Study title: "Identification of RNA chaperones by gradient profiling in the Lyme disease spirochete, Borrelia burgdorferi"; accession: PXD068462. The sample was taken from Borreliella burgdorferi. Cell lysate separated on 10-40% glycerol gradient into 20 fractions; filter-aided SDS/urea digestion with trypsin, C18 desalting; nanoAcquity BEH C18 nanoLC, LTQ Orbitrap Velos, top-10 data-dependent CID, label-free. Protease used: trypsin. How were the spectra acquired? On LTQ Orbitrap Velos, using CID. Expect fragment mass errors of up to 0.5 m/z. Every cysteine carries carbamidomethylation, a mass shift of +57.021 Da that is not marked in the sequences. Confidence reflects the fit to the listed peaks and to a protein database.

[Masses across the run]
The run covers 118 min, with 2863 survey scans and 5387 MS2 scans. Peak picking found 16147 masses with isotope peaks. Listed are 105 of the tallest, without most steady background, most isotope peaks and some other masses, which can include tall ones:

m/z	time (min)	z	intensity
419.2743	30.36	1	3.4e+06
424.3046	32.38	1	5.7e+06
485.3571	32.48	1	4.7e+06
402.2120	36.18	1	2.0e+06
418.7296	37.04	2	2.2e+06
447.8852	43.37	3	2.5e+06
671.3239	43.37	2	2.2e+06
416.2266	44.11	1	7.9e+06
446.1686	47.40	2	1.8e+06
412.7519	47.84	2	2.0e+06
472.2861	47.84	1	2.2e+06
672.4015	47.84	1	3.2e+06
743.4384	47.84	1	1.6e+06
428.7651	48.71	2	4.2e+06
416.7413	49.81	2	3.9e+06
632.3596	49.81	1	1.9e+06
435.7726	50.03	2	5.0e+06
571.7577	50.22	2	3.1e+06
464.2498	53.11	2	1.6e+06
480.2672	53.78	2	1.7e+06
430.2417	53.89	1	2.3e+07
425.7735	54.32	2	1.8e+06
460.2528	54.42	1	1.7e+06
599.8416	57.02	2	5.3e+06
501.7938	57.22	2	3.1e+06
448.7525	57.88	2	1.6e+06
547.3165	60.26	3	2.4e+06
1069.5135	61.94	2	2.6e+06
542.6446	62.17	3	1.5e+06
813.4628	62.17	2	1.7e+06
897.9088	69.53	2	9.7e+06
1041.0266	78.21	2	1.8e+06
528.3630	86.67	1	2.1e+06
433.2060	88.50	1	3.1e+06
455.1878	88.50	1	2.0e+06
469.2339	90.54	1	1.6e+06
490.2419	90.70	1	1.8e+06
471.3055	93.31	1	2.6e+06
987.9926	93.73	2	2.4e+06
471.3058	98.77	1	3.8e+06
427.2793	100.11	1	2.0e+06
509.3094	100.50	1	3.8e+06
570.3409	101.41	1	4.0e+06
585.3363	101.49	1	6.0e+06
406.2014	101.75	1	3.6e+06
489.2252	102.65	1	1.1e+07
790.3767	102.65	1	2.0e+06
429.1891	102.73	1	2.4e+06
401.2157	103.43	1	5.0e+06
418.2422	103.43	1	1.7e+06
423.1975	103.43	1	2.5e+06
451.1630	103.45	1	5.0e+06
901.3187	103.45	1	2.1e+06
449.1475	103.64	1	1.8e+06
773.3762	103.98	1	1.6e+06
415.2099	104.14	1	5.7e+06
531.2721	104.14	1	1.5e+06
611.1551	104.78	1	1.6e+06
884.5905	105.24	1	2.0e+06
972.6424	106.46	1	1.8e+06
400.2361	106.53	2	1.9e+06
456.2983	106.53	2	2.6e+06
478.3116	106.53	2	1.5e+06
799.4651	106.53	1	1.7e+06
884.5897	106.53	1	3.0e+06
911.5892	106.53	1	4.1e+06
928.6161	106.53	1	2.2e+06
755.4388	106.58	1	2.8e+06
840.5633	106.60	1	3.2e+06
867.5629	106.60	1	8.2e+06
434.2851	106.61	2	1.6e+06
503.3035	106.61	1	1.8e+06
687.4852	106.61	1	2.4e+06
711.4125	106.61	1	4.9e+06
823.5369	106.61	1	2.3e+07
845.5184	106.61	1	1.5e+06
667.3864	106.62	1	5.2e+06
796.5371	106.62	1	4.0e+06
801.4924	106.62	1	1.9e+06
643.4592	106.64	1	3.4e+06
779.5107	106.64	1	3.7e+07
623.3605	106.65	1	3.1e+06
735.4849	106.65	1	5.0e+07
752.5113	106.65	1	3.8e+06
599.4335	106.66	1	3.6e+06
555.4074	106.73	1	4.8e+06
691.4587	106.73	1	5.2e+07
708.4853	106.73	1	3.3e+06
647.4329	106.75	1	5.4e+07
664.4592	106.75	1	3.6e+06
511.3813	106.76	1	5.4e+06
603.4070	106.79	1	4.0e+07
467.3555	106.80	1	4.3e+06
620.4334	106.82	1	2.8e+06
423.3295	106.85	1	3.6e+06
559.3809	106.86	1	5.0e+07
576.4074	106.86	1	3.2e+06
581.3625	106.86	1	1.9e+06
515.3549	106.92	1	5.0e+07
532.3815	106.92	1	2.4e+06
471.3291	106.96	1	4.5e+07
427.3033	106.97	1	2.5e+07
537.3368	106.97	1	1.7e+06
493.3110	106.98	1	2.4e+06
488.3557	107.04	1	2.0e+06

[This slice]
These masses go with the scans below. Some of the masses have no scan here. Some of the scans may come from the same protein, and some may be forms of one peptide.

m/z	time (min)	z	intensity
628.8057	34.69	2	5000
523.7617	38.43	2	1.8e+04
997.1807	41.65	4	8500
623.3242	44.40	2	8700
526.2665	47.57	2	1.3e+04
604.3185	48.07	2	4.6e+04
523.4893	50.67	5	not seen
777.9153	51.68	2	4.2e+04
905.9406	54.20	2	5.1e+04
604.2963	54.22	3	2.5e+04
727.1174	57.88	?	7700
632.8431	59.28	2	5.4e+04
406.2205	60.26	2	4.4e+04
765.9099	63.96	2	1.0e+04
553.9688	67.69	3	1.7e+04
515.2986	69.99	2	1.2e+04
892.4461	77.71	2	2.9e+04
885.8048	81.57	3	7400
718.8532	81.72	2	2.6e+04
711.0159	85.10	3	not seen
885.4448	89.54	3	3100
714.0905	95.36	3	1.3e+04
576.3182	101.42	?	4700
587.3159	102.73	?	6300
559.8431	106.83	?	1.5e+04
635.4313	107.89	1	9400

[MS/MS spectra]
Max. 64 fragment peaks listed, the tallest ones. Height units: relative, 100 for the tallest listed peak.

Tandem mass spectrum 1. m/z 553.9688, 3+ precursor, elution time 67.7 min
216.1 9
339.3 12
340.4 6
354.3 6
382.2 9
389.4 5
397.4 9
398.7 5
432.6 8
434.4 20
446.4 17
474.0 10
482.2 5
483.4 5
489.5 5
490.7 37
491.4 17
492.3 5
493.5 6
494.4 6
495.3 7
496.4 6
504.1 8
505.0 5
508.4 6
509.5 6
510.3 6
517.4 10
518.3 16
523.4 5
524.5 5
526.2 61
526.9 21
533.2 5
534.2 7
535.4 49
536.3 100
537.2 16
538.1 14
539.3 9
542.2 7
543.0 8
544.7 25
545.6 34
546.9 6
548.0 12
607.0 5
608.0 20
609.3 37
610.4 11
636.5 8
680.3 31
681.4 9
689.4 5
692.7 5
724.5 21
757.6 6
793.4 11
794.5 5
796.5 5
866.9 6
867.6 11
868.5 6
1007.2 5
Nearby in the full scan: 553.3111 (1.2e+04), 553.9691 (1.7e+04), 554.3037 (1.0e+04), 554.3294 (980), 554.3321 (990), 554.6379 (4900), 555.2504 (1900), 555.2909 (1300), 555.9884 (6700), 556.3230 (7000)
First choice: IVNEPTAAALAYGIEK
Confidence: 99%
Assignments: 397.4: y7^2+, 434.4: b9^2+, 446.4: y4, 490.7: b10^2+, 504.1: y10^2+, 517.4: b11-H2O^2+, 526.2: b11^2+, 535.4: b5-H2O, 536.3: b5-NH3, 537.2: b5-NH3 isotope, 548.0: p-H2O^3+, 608.0: b12^2+, 609.3: y5, 610.4: y5 isotope, 680.3: y6, 681.4: y6 isotope, 724.5: y14^2+, 757.6: b15^2+, 793.4: y7, 794.5: y7 isotope, 796.5: b8, 867.6: b9, 868.5: b9 isotope

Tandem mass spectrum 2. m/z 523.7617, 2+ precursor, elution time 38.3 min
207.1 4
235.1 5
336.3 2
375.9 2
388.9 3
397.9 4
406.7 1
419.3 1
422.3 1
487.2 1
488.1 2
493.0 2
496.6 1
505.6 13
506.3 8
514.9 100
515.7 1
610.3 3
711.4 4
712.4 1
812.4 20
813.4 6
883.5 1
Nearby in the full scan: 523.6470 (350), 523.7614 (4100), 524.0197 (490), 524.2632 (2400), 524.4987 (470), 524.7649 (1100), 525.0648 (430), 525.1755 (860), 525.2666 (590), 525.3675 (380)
First choice: YATTSTGFAK
Confidence: 99%
Assignments: 207.1: a2, 235.1: b2, 336.3: b3, 397.9: y8-H2O^2+, 419.3: b4-H2O, 422.3: y4, 514.9: p-H2O^2+, 610.3: y6, 711.4: y7, 712.4: y7 isotope, 812.4: y8, 813.4: y8 isotope

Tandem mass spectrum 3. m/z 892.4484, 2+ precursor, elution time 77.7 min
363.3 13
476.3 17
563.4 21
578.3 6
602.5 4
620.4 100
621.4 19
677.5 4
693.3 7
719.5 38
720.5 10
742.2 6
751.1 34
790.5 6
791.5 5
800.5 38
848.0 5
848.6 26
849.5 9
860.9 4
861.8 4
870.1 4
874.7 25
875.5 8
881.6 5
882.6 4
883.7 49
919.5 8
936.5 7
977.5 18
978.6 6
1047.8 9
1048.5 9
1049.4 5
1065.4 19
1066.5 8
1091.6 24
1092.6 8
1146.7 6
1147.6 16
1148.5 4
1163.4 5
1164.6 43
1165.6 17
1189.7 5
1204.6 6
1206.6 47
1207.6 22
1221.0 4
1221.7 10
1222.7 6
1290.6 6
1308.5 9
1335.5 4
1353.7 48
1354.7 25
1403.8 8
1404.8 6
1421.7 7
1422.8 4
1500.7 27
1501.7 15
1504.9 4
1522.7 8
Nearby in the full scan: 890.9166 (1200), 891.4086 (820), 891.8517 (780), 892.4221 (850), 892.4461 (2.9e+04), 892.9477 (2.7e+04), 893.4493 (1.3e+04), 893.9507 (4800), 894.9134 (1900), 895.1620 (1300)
First choice: IAVFFDNEEVGSLTSR
Confidence: 99%
Assignments: 363.3: y3, 476.3: y4, 563.4: y5, 578.3: b5, 620.4: y6, 621.4: y6 isotope, 677.5: y12^2+, 719.5: y7, 720.5: y7 isotope, 751.1: y13^2+, 790.5: b7-NH3, 800.5: y14^2+, 848.6: y8, 849.5: y8 isotope, 883.7: p-H2O^2+, 919.5: b8-NH3, 936.5: b8, 977.5: y9, 978.6: y9 isotope, 1048.5: b9-NH3, 1049.4: b9-NH3 isotope, 1091.6: y10, 1092.6: y10 isotope, 1146.7: b10-H2O, 1147.6: b10-NH3, 1148.5: b10-NH3 isotope, 1164.6: b10, 1165.6: b10 isotope, 1189.7: y11-NH3, 1204.6: b11-NH3, 1206.6: y11, 1207.6: y11 isotope, 1221.7: b11, 1222.7: b11 isotope, 1290.6: b12-H2O, 1353.7: y12, 1354.7: y12 isotope, 1403.8: b13-H2O, 1421.7: b13, 1422.8: b13 isotope, 1500.7: y13, 1501.7: y13 isotope, 1504.9: b14-H2O, 1522.7: b14

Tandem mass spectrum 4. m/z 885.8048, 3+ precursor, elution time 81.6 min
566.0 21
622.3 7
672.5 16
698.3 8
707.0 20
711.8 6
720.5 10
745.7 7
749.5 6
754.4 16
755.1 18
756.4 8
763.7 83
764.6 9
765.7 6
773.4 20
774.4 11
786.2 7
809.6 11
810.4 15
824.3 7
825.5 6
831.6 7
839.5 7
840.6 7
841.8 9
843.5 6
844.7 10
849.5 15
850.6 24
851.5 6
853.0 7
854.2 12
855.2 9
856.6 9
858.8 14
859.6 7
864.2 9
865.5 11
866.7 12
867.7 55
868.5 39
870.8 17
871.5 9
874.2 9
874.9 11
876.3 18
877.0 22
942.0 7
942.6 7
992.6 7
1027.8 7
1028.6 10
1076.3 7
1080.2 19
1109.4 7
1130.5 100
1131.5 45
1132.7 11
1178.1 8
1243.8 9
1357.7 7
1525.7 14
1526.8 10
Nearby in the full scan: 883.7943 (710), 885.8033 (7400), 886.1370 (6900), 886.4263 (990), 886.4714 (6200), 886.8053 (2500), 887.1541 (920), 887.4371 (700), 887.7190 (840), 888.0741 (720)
First choice: AKIELSGAQEASINLPFITADANGPK
Confidence: 90%
Assignments: 566.0: y11^2+, 622.3: y12^2+, 672.5: y7, 707.0: b14^2+, 754.4: b15-H2O^2+, 756.4: y8-NH3, 763.7: b15^2+, 773.4: y8, 774.4: y8 isotope, 942.0: b18^2+, 992.6: b19^2+, 1130.5: y11, 1131.5: y11 isotope, 1178.1: b23^2+, 1243.8: y12, 1357.7: y13, 1525.7: b15, 1526.8: b15 isotope

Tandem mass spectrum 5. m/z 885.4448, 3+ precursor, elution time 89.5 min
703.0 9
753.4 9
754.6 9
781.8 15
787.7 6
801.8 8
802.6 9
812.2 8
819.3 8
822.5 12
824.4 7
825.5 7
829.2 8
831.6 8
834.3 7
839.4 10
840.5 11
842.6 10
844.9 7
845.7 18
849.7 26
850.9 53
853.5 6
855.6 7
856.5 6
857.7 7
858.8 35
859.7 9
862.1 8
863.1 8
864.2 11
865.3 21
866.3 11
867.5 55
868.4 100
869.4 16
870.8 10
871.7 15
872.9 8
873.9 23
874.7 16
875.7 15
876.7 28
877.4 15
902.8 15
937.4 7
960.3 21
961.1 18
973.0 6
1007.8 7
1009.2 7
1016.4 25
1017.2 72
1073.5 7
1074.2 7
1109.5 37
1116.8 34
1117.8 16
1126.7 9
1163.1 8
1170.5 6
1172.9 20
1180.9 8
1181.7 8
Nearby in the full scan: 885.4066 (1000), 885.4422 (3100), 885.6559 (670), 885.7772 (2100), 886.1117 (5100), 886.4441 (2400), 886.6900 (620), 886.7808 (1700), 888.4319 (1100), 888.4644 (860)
First choice: FFQSLLDNSPTPYHLVNYIEEK
Confidence: 99%
Assignments: 703.0: y11^2+, 753.4: y12^2+, 824.4: b14^2+, 845.7: y14^2+, 902.8: y15^2+, 960.3: y16^2+, 1016.4: y17^2+, 1116.8: y19^2+

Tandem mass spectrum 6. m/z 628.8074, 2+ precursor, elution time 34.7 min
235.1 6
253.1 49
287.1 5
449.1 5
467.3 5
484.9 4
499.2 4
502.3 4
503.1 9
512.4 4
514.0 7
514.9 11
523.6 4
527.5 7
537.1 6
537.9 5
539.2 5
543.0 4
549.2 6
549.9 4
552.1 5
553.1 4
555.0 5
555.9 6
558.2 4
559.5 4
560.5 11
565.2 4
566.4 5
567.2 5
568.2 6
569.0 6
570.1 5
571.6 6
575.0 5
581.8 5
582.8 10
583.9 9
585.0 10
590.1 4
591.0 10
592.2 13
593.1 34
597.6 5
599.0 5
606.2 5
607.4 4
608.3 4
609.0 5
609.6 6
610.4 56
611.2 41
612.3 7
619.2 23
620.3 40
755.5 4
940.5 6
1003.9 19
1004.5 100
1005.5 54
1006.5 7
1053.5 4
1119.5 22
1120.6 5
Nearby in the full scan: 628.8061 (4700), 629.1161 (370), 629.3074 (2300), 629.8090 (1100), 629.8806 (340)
First choice: HDPNYQANLGK
Confidence: 35%
Assignments: 235.1: b2-H2O, 253.1: b2, 502.3: y5, 503.1: y9^2+, 560.5: y10^2+, 620.3: p-H2O^2+, 755.5: b6, 940.5: b8, 1004.5: y9, 1005.5: y9 isotope, 1053.5: b9, 1119.5: y10, 1120.6: y10 isotope

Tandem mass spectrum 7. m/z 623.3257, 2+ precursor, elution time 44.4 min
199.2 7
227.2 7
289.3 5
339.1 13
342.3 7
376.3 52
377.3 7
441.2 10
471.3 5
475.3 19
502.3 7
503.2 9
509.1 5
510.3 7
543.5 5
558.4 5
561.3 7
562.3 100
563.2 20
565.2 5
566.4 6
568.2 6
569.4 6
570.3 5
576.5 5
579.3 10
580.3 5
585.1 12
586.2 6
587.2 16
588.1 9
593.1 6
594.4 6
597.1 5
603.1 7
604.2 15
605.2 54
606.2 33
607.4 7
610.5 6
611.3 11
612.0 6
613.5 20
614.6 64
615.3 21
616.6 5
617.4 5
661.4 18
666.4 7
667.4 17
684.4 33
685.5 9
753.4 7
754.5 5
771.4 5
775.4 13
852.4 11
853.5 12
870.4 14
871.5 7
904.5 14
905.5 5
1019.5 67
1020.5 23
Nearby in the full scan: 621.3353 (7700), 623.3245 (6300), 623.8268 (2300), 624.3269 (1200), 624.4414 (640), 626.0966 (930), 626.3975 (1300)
First choice: LIDENVSVSNR
Confidence: 99%
Assignments: 199.2: a2, 227.2: b2, 289.3: y2, 342.3: b3, 376.3: y3, 377.3: y3 isotope, 471.3: b4, 475.3: y4, 510.3: y9^2+, 562.3: y5, 563.2: y5 isotope, 568.2: b5-NH3, 614.6: p-H2O^2+, 661.4: y6, 666.4: b6-H2O, 667.4: b6-NH3, 684.4: b6, 685.5: b6 isotope, 753.4: b7-H2O, 771.4: b7, 775.4: y7, 852.4: b8-H2O, 853.5: b8-NH3, 870.4: b8, 871.5: b8 isotope, 904.5: y8, 905.5: y8 isotope, 1019.5: y9, 1020.5: y9 isotope

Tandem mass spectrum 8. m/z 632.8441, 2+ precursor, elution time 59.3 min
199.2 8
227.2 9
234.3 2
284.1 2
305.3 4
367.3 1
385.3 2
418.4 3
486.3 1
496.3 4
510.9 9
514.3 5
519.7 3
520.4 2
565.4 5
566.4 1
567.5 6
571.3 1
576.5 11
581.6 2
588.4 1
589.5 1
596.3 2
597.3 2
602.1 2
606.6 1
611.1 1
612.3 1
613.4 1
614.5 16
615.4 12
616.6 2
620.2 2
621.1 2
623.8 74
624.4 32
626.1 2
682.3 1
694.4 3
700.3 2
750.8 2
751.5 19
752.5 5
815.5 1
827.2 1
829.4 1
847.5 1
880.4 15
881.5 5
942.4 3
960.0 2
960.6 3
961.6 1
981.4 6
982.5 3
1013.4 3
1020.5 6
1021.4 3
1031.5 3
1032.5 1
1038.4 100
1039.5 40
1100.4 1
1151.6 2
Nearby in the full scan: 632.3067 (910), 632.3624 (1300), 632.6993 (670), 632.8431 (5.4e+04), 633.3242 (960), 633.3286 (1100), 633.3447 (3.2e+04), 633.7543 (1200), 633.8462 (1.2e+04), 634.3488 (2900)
First choice: IIGTEGEFLASK
Confidence: 99%
Assignments: 199.2: a2, 227.2: b2, 234.3: y2, 305.3: y3, 385.3: b4, 418.4: y4, 496.3: b5-H2O, 510.9: y10-H2O^2+, 514.3: b5, 519.7: y10^2+, 565.4: y5, 566.4: y5 isotope, 567.5: y11-H2O^2+, 576.5: y11^2+, 623.8: p-H2O^2+, 694.4: y6, 751.5: y7, 752.5: y7 isotope, 880.4: y8, 881.5: y8 isotope, 942.4: b9-H2O, 960.6: b9, 961.6: b9 isotope, 981.4: y9, 982.5: y9 isotope, 1013.4: b10-H2O, 1020.5: y10-H2O, 1031.5: b10, 1032.5: b10 isotope, 1038.4: y10, 1039.5: y10 isotope

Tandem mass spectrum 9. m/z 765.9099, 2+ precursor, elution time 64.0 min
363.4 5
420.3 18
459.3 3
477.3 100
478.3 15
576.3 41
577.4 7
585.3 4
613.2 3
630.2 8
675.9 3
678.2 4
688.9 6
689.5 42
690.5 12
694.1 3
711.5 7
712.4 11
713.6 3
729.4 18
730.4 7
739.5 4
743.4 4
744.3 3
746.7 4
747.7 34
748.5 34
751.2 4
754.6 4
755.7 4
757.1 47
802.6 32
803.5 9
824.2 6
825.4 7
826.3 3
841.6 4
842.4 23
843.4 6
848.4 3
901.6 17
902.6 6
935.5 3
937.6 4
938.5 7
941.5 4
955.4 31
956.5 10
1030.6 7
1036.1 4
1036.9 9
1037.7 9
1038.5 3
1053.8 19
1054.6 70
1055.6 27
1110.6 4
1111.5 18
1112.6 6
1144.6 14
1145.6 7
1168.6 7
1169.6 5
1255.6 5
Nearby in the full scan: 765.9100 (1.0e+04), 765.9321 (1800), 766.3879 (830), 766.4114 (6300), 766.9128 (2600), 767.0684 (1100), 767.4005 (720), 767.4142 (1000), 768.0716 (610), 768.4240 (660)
First choice: ASDINEVILVGGSTR
Confidence: 99%
Assignments: 363.4: y3, 420.3: y4, 459.3: y5-H2O, 477.3: y5, 478.3: y5 isotope, 576.3: y6, 577.4: y6 isotope, 613.2: b6-NH3, 630.2: b6, 689.5: y7, 690.5: y7 isotope, 712.4: b7-NH3, 713.6: b7-NH3 isotope, 729.4: b7, 757.1: p-H2O^2+, 802.6: y8, 803.5: y8 isotope, 825.4: b8-NH3, 826.3: b8-NH3 isotope, 842.4: b8, 843.4: b8 isotope, 901.6: y9, 902.6: y9 isotope, 937.6: b9-H2O, 938.5: b9-NH3, 955.4: b9, 956.5: b9 isotope, 1030.6: y10, 1037.7: b10-NH3, 1038.5: b10-NH3 isotope, 1054.6: b10, 1055.6: b10 isotope, 1111.5: b11, 1112.6: b11 isotope, 1144.6: y11, 1145.6: y11 isotope, 1168.6: b12, 1169.6: b12 isotope, 1255.6: b13

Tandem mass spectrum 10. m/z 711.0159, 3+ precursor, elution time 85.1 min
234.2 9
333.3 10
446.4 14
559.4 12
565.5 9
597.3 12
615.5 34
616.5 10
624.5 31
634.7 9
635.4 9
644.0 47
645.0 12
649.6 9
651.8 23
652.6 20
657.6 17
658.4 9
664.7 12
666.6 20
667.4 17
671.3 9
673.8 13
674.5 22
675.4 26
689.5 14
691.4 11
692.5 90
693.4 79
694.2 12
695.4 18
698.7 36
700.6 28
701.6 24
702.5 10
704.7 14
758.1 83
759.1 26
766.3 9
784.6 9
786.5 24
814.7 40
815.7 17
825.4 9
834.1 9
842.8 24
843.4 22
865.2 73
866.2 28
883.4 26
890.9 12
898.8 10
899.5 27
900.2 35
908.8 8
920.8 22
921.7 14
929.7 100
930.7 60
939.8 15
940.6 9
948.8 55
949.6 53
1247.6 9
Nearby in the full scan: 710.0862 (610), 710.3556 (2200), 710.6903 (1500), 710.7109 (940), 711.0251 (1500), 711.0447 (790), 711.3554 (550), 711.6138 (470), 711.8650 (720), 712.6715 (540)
First choice: TGIETIDIGTPMWAMHSLR at M+2
Confidence: 90%
Assignments: 615.5: y10^2+ or b12^2+, 644.0: y11^2+, 657.6: y17^3+, 700.6: y12^2+, 758.1: y13^2+, 814.7: y14^2+, 843.4: b8, 865.2: y15^2+, 900.2: y7 or b9, 929.7: y16^2+

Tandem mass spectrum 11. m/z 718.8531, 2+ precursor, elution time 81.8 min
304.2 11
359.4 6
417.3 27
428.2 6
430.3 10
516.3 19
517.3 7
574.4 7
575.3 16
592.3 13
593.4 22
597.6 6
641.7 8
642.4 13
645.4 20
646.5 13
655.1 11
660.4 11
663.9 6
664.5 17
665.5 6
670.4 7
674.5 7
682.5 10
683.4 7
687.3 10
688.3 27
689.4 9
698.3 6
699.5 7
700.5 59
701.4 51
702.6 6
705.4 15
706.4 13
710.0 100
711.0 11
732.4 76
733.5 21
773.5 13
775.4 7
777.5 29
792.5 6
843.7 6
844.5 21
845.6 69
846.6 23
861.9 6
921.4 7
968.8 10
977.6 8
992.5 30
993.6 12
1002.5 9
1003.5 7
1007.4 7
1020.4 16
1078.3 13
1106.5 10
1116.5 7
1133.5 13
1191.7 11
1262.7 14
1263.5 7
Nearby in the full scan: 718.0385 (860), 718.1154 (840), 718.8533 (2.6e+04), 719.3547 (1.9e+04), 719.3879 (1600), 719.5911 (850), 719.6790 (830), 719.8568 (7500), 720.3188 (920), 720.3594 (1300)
First choice: GADSNFLSEVLER
Confidence: 99%
Assignments: 304.2: y2, 417.3: y3, 428.2: b5-NH3, 516.3: y4, 517.3: y4 isotope, 575.3: b6-NH3, 592.3: b6, 645.4: y5, 655.1: y11^2+, 687.3: b7-H2O, 688.3: b7-NH3, 689.4: b7-NH3 isotope, 705.4: b7, 710.0: p-H2O^2+, 732.4: y6, 733.5: y6 isotope, 775.4: b8-NH3, 792.5: b8, 845.6: y7, 846.6: y7 isotope, 921.4: b9, 992.5: y8, 993.6: y8 isotope, 1002.5: b10-H2O, 1020.4: b10, 1106.5: y9, 1116.5: b11-NH3, 1133.5: b11, 1262.7: b12, 1263.5: b12 isotope

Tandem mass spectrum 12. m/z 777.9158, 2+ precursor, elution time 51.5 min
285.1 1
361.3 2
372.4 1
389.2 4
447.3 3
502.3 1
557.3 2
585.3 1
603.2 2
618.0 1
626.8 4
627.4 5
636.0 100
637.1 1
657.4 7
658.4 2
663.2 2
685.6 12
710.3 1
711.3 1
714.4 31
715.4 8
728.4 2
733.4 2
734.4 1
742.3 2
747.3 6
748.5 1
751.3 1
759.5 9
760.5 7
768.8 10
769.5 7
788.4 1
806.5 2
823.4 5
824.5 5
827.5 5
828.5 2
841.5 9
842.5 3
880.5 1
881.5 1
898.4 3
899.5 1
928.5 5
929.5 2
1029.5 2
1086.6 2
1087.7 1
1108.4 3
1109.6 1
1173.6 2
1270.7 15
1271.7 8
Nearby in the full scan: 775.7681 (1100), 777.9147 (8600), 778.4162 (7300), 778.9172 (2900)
First choice: ANVPSGTTIGPISNAR
Confidence: 99%
Assignments: 447.3: y4, 626.8: y13-H2O^2+, 636.0: y13^2+, 657.4: y6, 658.4: y6 isotope, 685.6: y14^2+, 714.4: y7, 715.4: y7 isotope, 728.4: b8, 733.4: y15-H2O^2+, 768.8: p-H2O^2+, 823.4: b9-H2O, 827.5: y8, 828.5: y8 isotope, 841.5: b9, 842.5: b9 isotope, 898.4: b10, 899.5: b10 isotope, 928.5: y9, 929.5: y9 isotope, 1086.6: y11, 1087.7: y11 isotope, 1270.7: y13, 1271.7: y13 isotope

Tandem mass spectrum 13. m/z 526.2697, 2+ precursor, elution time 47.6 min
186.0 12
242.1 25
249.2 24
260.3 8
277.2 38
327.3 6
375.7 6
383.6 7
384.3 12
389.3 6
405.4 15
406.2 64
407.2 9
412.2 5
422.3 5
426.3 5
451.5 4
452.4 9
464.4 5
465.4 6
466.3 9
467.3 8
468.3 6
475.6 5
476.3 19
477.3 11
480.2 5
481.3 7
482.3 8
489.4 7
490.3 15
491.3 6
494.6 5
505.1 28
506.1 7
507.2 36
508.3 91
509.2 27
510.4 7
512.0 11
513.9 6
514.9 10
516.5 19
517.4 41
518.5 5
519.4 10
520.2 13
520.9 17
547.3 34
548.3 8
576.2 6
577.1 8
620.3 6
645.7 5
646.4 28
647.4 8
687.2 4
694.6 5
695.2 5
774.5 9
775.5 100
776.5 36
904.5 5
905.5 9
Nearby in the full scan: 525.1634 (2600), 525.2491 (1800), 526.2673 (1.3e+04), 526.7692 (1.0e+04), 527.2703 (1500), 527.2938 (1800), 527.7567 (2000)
First choice: FEEVASEIK
Confidence: 99%
Assignments: 249.2: a2, 260.3: y2, 277.2: b2, 389.3: y3, 406.2: b3, 407.2: b3 isotope, 476.3: y4, 505.1: b4, 506.1: b4 isotope, 517.4: p-H2O^2+, 547.3: y5, 548.3: y5 isotope, 576.2: b5, 646.4: y6, 647.4: y6 isotope, 775.5: y7, 776.5: y7 isotope, 904.5: y8, 905.5: b8

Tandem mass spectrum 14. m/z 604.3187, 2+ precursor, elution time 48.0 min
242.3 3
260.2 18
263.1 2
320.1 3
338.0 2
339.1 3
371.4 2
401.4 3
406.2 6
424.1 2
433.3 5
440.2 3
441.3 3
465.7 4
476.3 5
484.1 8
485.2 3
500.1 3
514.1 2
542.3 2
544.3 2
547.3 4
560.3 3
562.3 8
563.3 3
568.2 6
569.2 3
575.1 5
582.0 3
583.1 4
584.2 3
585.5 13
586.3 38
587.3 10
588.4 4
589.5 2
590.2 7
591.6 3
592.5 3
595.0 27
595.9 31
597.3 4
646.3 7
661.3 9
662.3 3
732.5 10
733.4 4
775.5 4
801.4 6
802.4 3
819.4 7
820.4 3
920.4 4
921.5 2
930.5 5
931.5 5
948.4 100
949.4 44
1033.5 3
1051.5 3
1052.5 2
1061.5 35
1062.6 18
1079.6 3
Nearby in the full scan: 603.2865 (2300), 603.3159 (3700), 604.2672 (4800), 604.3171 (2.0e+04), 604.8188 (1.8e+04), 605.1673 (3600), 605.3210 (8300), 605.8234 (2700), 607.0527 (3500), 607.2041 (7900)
Against scan 13, this peptide measures about 156.10 Da heavier. Shared peaks include scan 13's y2, y4, y5, y6 and y7. Moved by the same mass: scan 13's b2 to 433.3 (b3 here), b3 to 562.3 (b4 here), b4 to 661.3 (b5 here), b5 to 732.5 (b6 here), b8 to 1061.5 (b9 here).
First choice: RFEEVASEIK
Confidence: 99%
Assignments: 260.2: y2, 433.3: b3, 476.3: y4, 544.3: b4-H2O, 547.3: y5, 562.3: b4, 563.3: b4 isotope, 595.0: p-H2O^2+, 646.3: y6, 661.3: b5, 662.3: b5 isotope, 732.5: b6, 733.4: b6 isotope, 775.5: y7, 801.4: b7-H2O, 819.4: b7, 820.4: b7 isotope, 920.4: a8, 930.5: b8-H2O, 931.5: b8-NH3, 948.4: b8, 949.4: b8 isotope, 1051.5: y9, 1052.5: y9 isotope, 1061.5: b9, 1062.6: b9 isotope

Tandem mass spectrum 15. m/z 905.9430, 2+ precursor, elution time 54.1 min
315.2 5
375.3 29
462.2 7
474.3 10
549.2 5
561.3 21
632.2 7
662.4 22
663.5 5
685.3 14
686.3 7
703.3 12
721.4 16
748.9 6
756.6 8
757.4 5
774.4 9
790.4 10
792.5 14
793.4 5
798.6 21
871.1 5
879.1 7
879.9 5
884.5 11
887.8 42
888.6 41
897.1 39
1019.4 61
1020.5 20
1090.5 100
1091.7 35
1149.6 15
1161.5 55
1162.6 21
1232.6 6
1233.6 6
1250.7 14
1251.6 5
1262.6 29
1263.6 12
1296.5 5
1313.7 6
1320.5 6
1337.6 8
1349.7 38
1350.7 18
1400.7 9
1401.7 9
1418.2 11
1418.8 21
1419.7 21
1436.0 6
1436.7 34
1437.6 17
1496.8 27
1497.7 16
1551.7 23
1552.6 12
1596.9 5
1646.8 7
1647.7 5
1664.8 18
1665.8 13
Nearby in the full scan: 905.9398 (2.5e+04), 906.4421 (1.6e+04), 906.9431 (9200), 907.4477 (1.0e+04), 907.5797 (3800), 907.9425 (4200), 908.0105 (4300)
First choice: SQVFSTAADNQTSVDIK
Confidence: 99%
Assignments: 315.2: b3, 375.3: y3, 462.2: b4, 474.3: y4, 549.2: b5, 561.3: y5, 662.4: y6, 663.5: y6 isotope, 703.3: b7-H2O, 721.4: b7, 748.9: y14^2+, 774.4: b8-H2O, 790.4: y7, 792.5: b8, 793.4: b8 isotope, 798.6: y15^2+, 897.1: p-H2O^2+, 1019.4: y9, 1020.5: y9 isotope, 1090.5: y10, 1091.7: y10 isotope, 1149.6: b11, 1161.5: y11, 1162.6: y11 isotope, 1232.6: b12-H2O, 1233.6: b12-NH3, 1250.7: b12, 1251.6: b12 isotope, 1262.6: y12, 1263.6: y12 isotope, 1320.5: b13-NH3, 1337.6: b13, 1349.7: y13, 1350.7: y13 isotope, 1436.7: b14, 1437.6: b14 isotope, 1496.8: y14, 1497.7: y14 isotope, 1551.7: b15, 1552.6: b15 isotope, 1646.8: b16-H2O, 1664.8: b16, 1665.8: b16 isotope

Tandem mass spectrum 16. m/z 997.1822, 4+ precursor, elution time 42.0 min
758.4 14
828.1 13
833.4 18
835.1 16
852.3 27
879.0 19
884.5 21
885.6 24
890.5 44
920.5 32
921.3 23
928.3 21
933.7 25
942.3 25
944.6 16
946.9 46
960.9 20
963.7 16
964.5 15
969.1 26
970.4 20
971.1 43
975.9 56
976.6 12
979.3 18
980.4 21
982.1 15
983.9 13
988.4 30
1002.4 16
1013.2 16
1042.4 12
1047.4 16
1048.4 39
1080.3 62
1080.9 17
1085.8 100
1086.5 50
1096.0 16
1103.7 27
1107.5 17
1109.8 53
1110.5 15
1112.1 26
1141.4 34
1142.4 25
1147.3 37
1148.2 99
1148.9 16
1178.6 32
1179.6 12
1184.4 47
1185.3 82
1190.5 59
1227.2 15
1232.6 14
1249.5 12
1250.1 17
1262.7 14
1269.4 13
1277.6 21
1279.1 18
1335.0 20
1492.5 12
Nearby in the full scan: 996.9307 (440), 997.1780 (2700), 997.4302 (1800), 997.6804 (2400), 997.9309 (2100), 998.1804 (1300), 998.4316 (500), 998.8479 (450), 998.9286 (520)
First choice: DSSQQNANSQQEN(deam)GPQSNTSEEGKEADYEVVDEDKK
Confidence: 20%
Not ruled out: DSSQQNANSQQENGPQSNTSEEGKEADYEVVDEDKK at M+1 - 10%; DSSQQNANSQQENGPQSN(deam)TSEEGKEADYEVVDEDKK - 5%
Assignments, assuming the first: 852.3: y23^3+, 890.5: y24^3+, 1107.5: y9-NH3, 1109.8: y30^3+, 1190.5: y32^3+, 1249.5: y22^2+, 1277.6: y23^2+, 1335.0: y24^2+

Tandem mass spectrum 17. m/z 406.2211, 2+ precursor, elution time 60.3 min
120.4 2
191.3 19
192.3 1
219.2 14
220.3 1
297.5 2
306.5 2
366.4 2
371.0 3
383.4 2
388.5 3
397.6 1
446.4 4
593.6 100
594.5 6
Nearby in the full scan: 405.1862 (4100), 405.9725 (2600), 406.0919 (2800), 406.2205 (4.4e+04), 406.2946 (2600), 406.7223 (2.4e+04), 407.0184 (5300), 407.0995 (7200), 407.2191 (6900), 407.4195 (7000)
First choice: AFFEKGI
Confidence: 95%
Assignments: 120.4: imm(F), 191.3: a2, 219.2: b2, 371.0: y6^2+, 446.4: y4, 593.6: y5, 594.5: y5 isotope

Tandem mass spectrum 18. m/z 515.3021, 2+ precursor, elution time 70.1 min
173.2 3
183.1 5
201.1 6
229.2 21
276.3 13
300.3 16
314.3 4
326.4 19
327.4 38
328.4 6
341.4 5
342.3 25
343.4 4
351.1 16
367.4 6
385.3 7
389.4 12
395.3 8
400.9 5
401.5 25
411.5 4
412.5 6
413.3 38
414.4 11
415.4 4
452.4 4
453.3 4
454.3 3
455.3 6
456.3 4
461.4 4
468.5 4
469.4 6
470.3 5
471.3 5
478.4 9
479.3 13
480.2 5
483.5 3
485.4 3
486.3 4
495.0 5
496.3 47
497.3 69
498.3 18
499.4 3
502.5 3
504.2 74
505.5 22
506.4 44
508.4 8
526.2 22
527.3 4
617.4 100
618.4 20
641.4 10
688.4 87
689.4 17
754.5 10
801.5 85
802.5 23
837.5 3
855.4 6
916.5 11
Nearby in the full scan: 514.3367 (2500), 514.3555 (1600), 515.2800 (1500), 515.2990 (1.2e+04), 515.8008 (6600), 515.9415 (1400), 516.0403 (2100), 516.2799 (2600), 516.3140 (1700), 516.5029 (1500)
First choice: IDIALDLTR
Confidence: 99%
Assignments: 201.1: a2, 229.2: b2, 276.3: y2, 314.3: a3, 342.3: b3, 385.3: a4, 389.4: y3, 395.3: b4-H2O, 401.5: y7^2+, 413.3: b4, 414.4: b4 isotope, 486.3: y4-H2O, 504.2: y4, 506.4: p-H2O^2+, 508.4: b5-H2O, 526.2: b5, 527.3: b5 isotope, 617.4: y5, 618.4: y5 isotope, 641.4: b6, 688.4: y6, 689.4: y6 isotope, 754.5: b7, 801.5: y7, 802.5: y7 isotope, 837.5: b8-H2O, 855.4: b8, 916.5: y8

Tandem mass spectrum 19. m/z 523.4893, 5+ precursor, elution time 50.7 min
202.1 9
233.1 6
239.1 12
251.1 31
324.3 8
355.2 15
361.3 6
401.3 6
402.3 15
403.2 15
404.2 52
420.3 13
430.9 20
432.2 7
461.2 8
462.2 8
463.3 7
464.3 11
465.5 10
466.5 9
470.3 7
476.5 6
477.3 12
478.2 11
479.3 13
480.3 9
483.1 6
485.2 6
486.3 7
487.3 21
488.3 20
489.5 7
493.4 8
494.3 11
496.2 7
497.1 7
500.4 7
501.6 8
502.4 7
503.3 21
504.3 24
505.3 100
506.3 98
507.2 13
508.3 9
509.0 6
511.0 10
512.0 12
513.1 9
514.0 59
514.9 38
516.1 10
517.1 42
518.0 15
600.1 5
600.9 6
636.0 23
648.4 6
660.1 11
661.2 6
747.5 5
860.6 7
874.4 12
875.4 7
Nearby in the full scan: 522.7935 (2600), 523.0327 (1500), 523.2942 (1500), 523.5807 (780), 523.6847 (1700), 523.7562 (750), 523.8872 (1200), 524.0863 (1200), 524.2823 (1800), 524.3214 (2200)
First choice: unknown

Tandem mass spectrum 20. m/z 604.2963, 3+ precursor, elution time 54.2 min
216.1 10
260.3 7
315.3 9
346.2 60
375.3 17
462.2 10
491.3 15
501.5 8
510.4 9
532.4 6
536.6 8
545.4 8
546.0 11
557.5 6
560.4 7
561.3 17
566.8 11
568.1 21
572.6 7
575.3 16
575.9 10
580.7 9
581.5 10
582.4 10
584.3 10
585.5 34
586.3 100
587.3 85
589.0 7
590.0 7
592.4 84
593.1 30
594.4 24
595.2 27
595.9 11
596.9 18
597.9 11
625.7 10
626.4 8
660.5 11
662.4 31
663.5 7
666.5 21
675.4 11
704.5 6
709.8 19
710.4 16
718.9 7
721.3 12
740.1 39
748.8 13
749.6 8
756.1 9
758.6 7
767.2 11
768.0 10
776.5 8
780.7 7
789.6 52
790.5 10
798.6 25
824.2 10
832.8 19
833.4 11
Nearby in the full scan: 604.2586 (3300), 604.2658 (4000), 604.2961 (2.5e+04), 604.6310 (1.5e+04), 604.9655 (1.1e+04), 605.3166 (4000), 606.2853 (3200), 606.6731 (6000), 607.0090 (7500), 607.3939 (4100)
Same neutral mass as scan 15, in a different charge state and at about the same time. Shared peaks include scan 15's b3, b4, b7, y3, y5, y6, y14^2+ and y15^2+.
First choice: SQVFSTAADNQTSVDIK
Confidence: 99%
Assignments: 216.1: b2, 260.3: y2, 315.3: b3, 375.3: y3, 462.2: b4, 510.4: y9^2+, 532.4: b5-NH3, 546.0: y10^2+, 561.3: y5, 575.3: b11^2+, 581.5: y11^2+, 625.7: b12^2+, 662.4: y6, 663.5: y6 isotope, 675.4: y13^2+, 718.9: b14^2+, 721.3: b7, 748.8: y14^2+, 776.5: b15^2+, 789.6: y15-H2O^2+, 798.6: y15^2+

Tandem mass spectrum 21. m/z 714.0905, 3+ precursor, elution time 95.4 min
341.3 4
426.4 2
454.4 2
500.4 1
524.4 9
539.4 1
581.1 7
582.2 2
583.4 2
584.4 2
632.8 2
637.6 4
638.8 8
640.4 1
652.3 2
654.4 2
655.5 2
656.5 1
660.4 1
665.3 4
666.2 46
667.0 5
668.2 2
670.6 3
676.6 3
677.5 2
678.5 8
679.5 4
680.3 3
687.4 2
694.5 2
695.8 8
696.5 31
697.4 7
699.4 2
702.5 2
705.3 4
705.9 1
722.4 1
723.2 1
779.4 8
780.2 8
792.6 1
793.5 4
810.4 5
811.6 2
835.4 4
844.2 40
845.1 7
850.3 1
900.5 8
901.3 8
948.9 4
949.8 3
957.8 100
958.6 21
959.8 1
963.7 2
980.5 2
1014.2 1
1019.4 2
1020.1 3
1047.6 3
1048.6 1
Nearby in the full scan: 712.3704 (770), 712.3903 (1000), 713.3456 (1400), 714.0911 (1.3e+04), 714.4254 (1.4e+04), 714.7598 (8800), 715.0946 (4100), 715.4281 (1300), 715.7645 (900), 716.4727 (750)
First choice: LINIENIGIIPNLAIHLNR
Confidence: 99%
Assignments: 341.3: b3, 454.4: b4, 524.4: y9^2+, 581.1: y10^2+, 637.6: y11^2+, 652.3: y5, 666.2: y12^2+, 779.4: y14^2+, 793.5: b7-NH3, 810.4: b7, 844.2: y15^2+, 900.5: y16^2+, 957.8: y17^2+, 1047.6: y9, 1048.6: y9 isotope

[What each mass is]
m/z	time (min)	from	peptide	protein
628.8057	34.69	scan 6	HDPNYQANLGK (only a guess)	apeB, if the peptide is right
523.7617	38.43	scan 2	YATTSTGFAK	apeB
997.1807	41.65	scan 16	DSSQQNANSQQEN(deam)GPQSNTSEEGKEADYEVVDEDKK (only a guess)	dnaK, if the peptide is right
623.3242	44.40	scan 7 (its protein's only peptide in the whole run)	LIDENVSVSNR	nadD (rests on one peptide)
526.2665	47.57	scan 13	FEEVASEIK	dnaK
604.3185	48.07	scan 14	RFEEVASEIK	dnaK
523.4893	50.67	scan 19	no label	-
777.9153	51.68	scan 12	ANVPSGTTIGPISNAR	apeB
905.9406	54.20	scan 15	SQVFSTAADNQTSVDIK	dnaK
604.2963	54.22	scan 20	SQVFSTAADNQTSVDIK	dnaK
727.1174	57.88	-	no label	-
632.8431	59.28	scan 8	IIGTEGEFLASK	apeB
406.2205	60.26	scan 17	AFFEKGI	apeB
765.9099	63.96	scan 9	ASDINEVILVGGSTR	dnaK
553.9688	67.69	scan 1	IVNEPTAAALAYGIEK	dnaK
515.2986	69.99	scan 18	IDIALDLTR	apeB
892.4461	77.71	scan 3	IAVFFDNEEVGSLTSR	apeB
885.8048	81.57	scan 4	AKIELSGAQEASINLPFITADANGPK	dnaK
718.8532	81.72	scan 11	GADSNFLSEVLER	apeB
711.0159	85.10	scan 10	TGIETIDIGTPMWAMHSLR at M+2	apeB
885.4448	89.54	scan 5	FFQSLLDNSPTPYHLVNYIEEK	apeB
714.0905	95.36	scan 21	LINIENIGIIPNLAIHLNR	apeB
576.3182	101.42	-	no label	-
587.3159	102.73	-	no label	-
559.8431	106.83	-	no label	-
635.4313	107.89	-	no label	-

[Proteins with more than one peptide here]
- Scans 1, 4, 9, 13, 14, 15 and 20: 6 peptides of Chaperone protein DnaK (dnaK, P0C922). These scans cover residues 76-85, 168-183, 264-289, 326-340 and 418-434 of its 635 residues. Scan 16 may belong here too.
- Scans 2, 3, 5, 8, 10, 11, 12, 17, 18 and 21: 10 peptides of Probable M18 family aminopeptidase 2 (apeB, O51572). These scans cover residues 11-32, 142-160, 214-225, 250-287, 338-347, 366-400 and 417-423 of its 423 residues. Scan 6 may belong here too.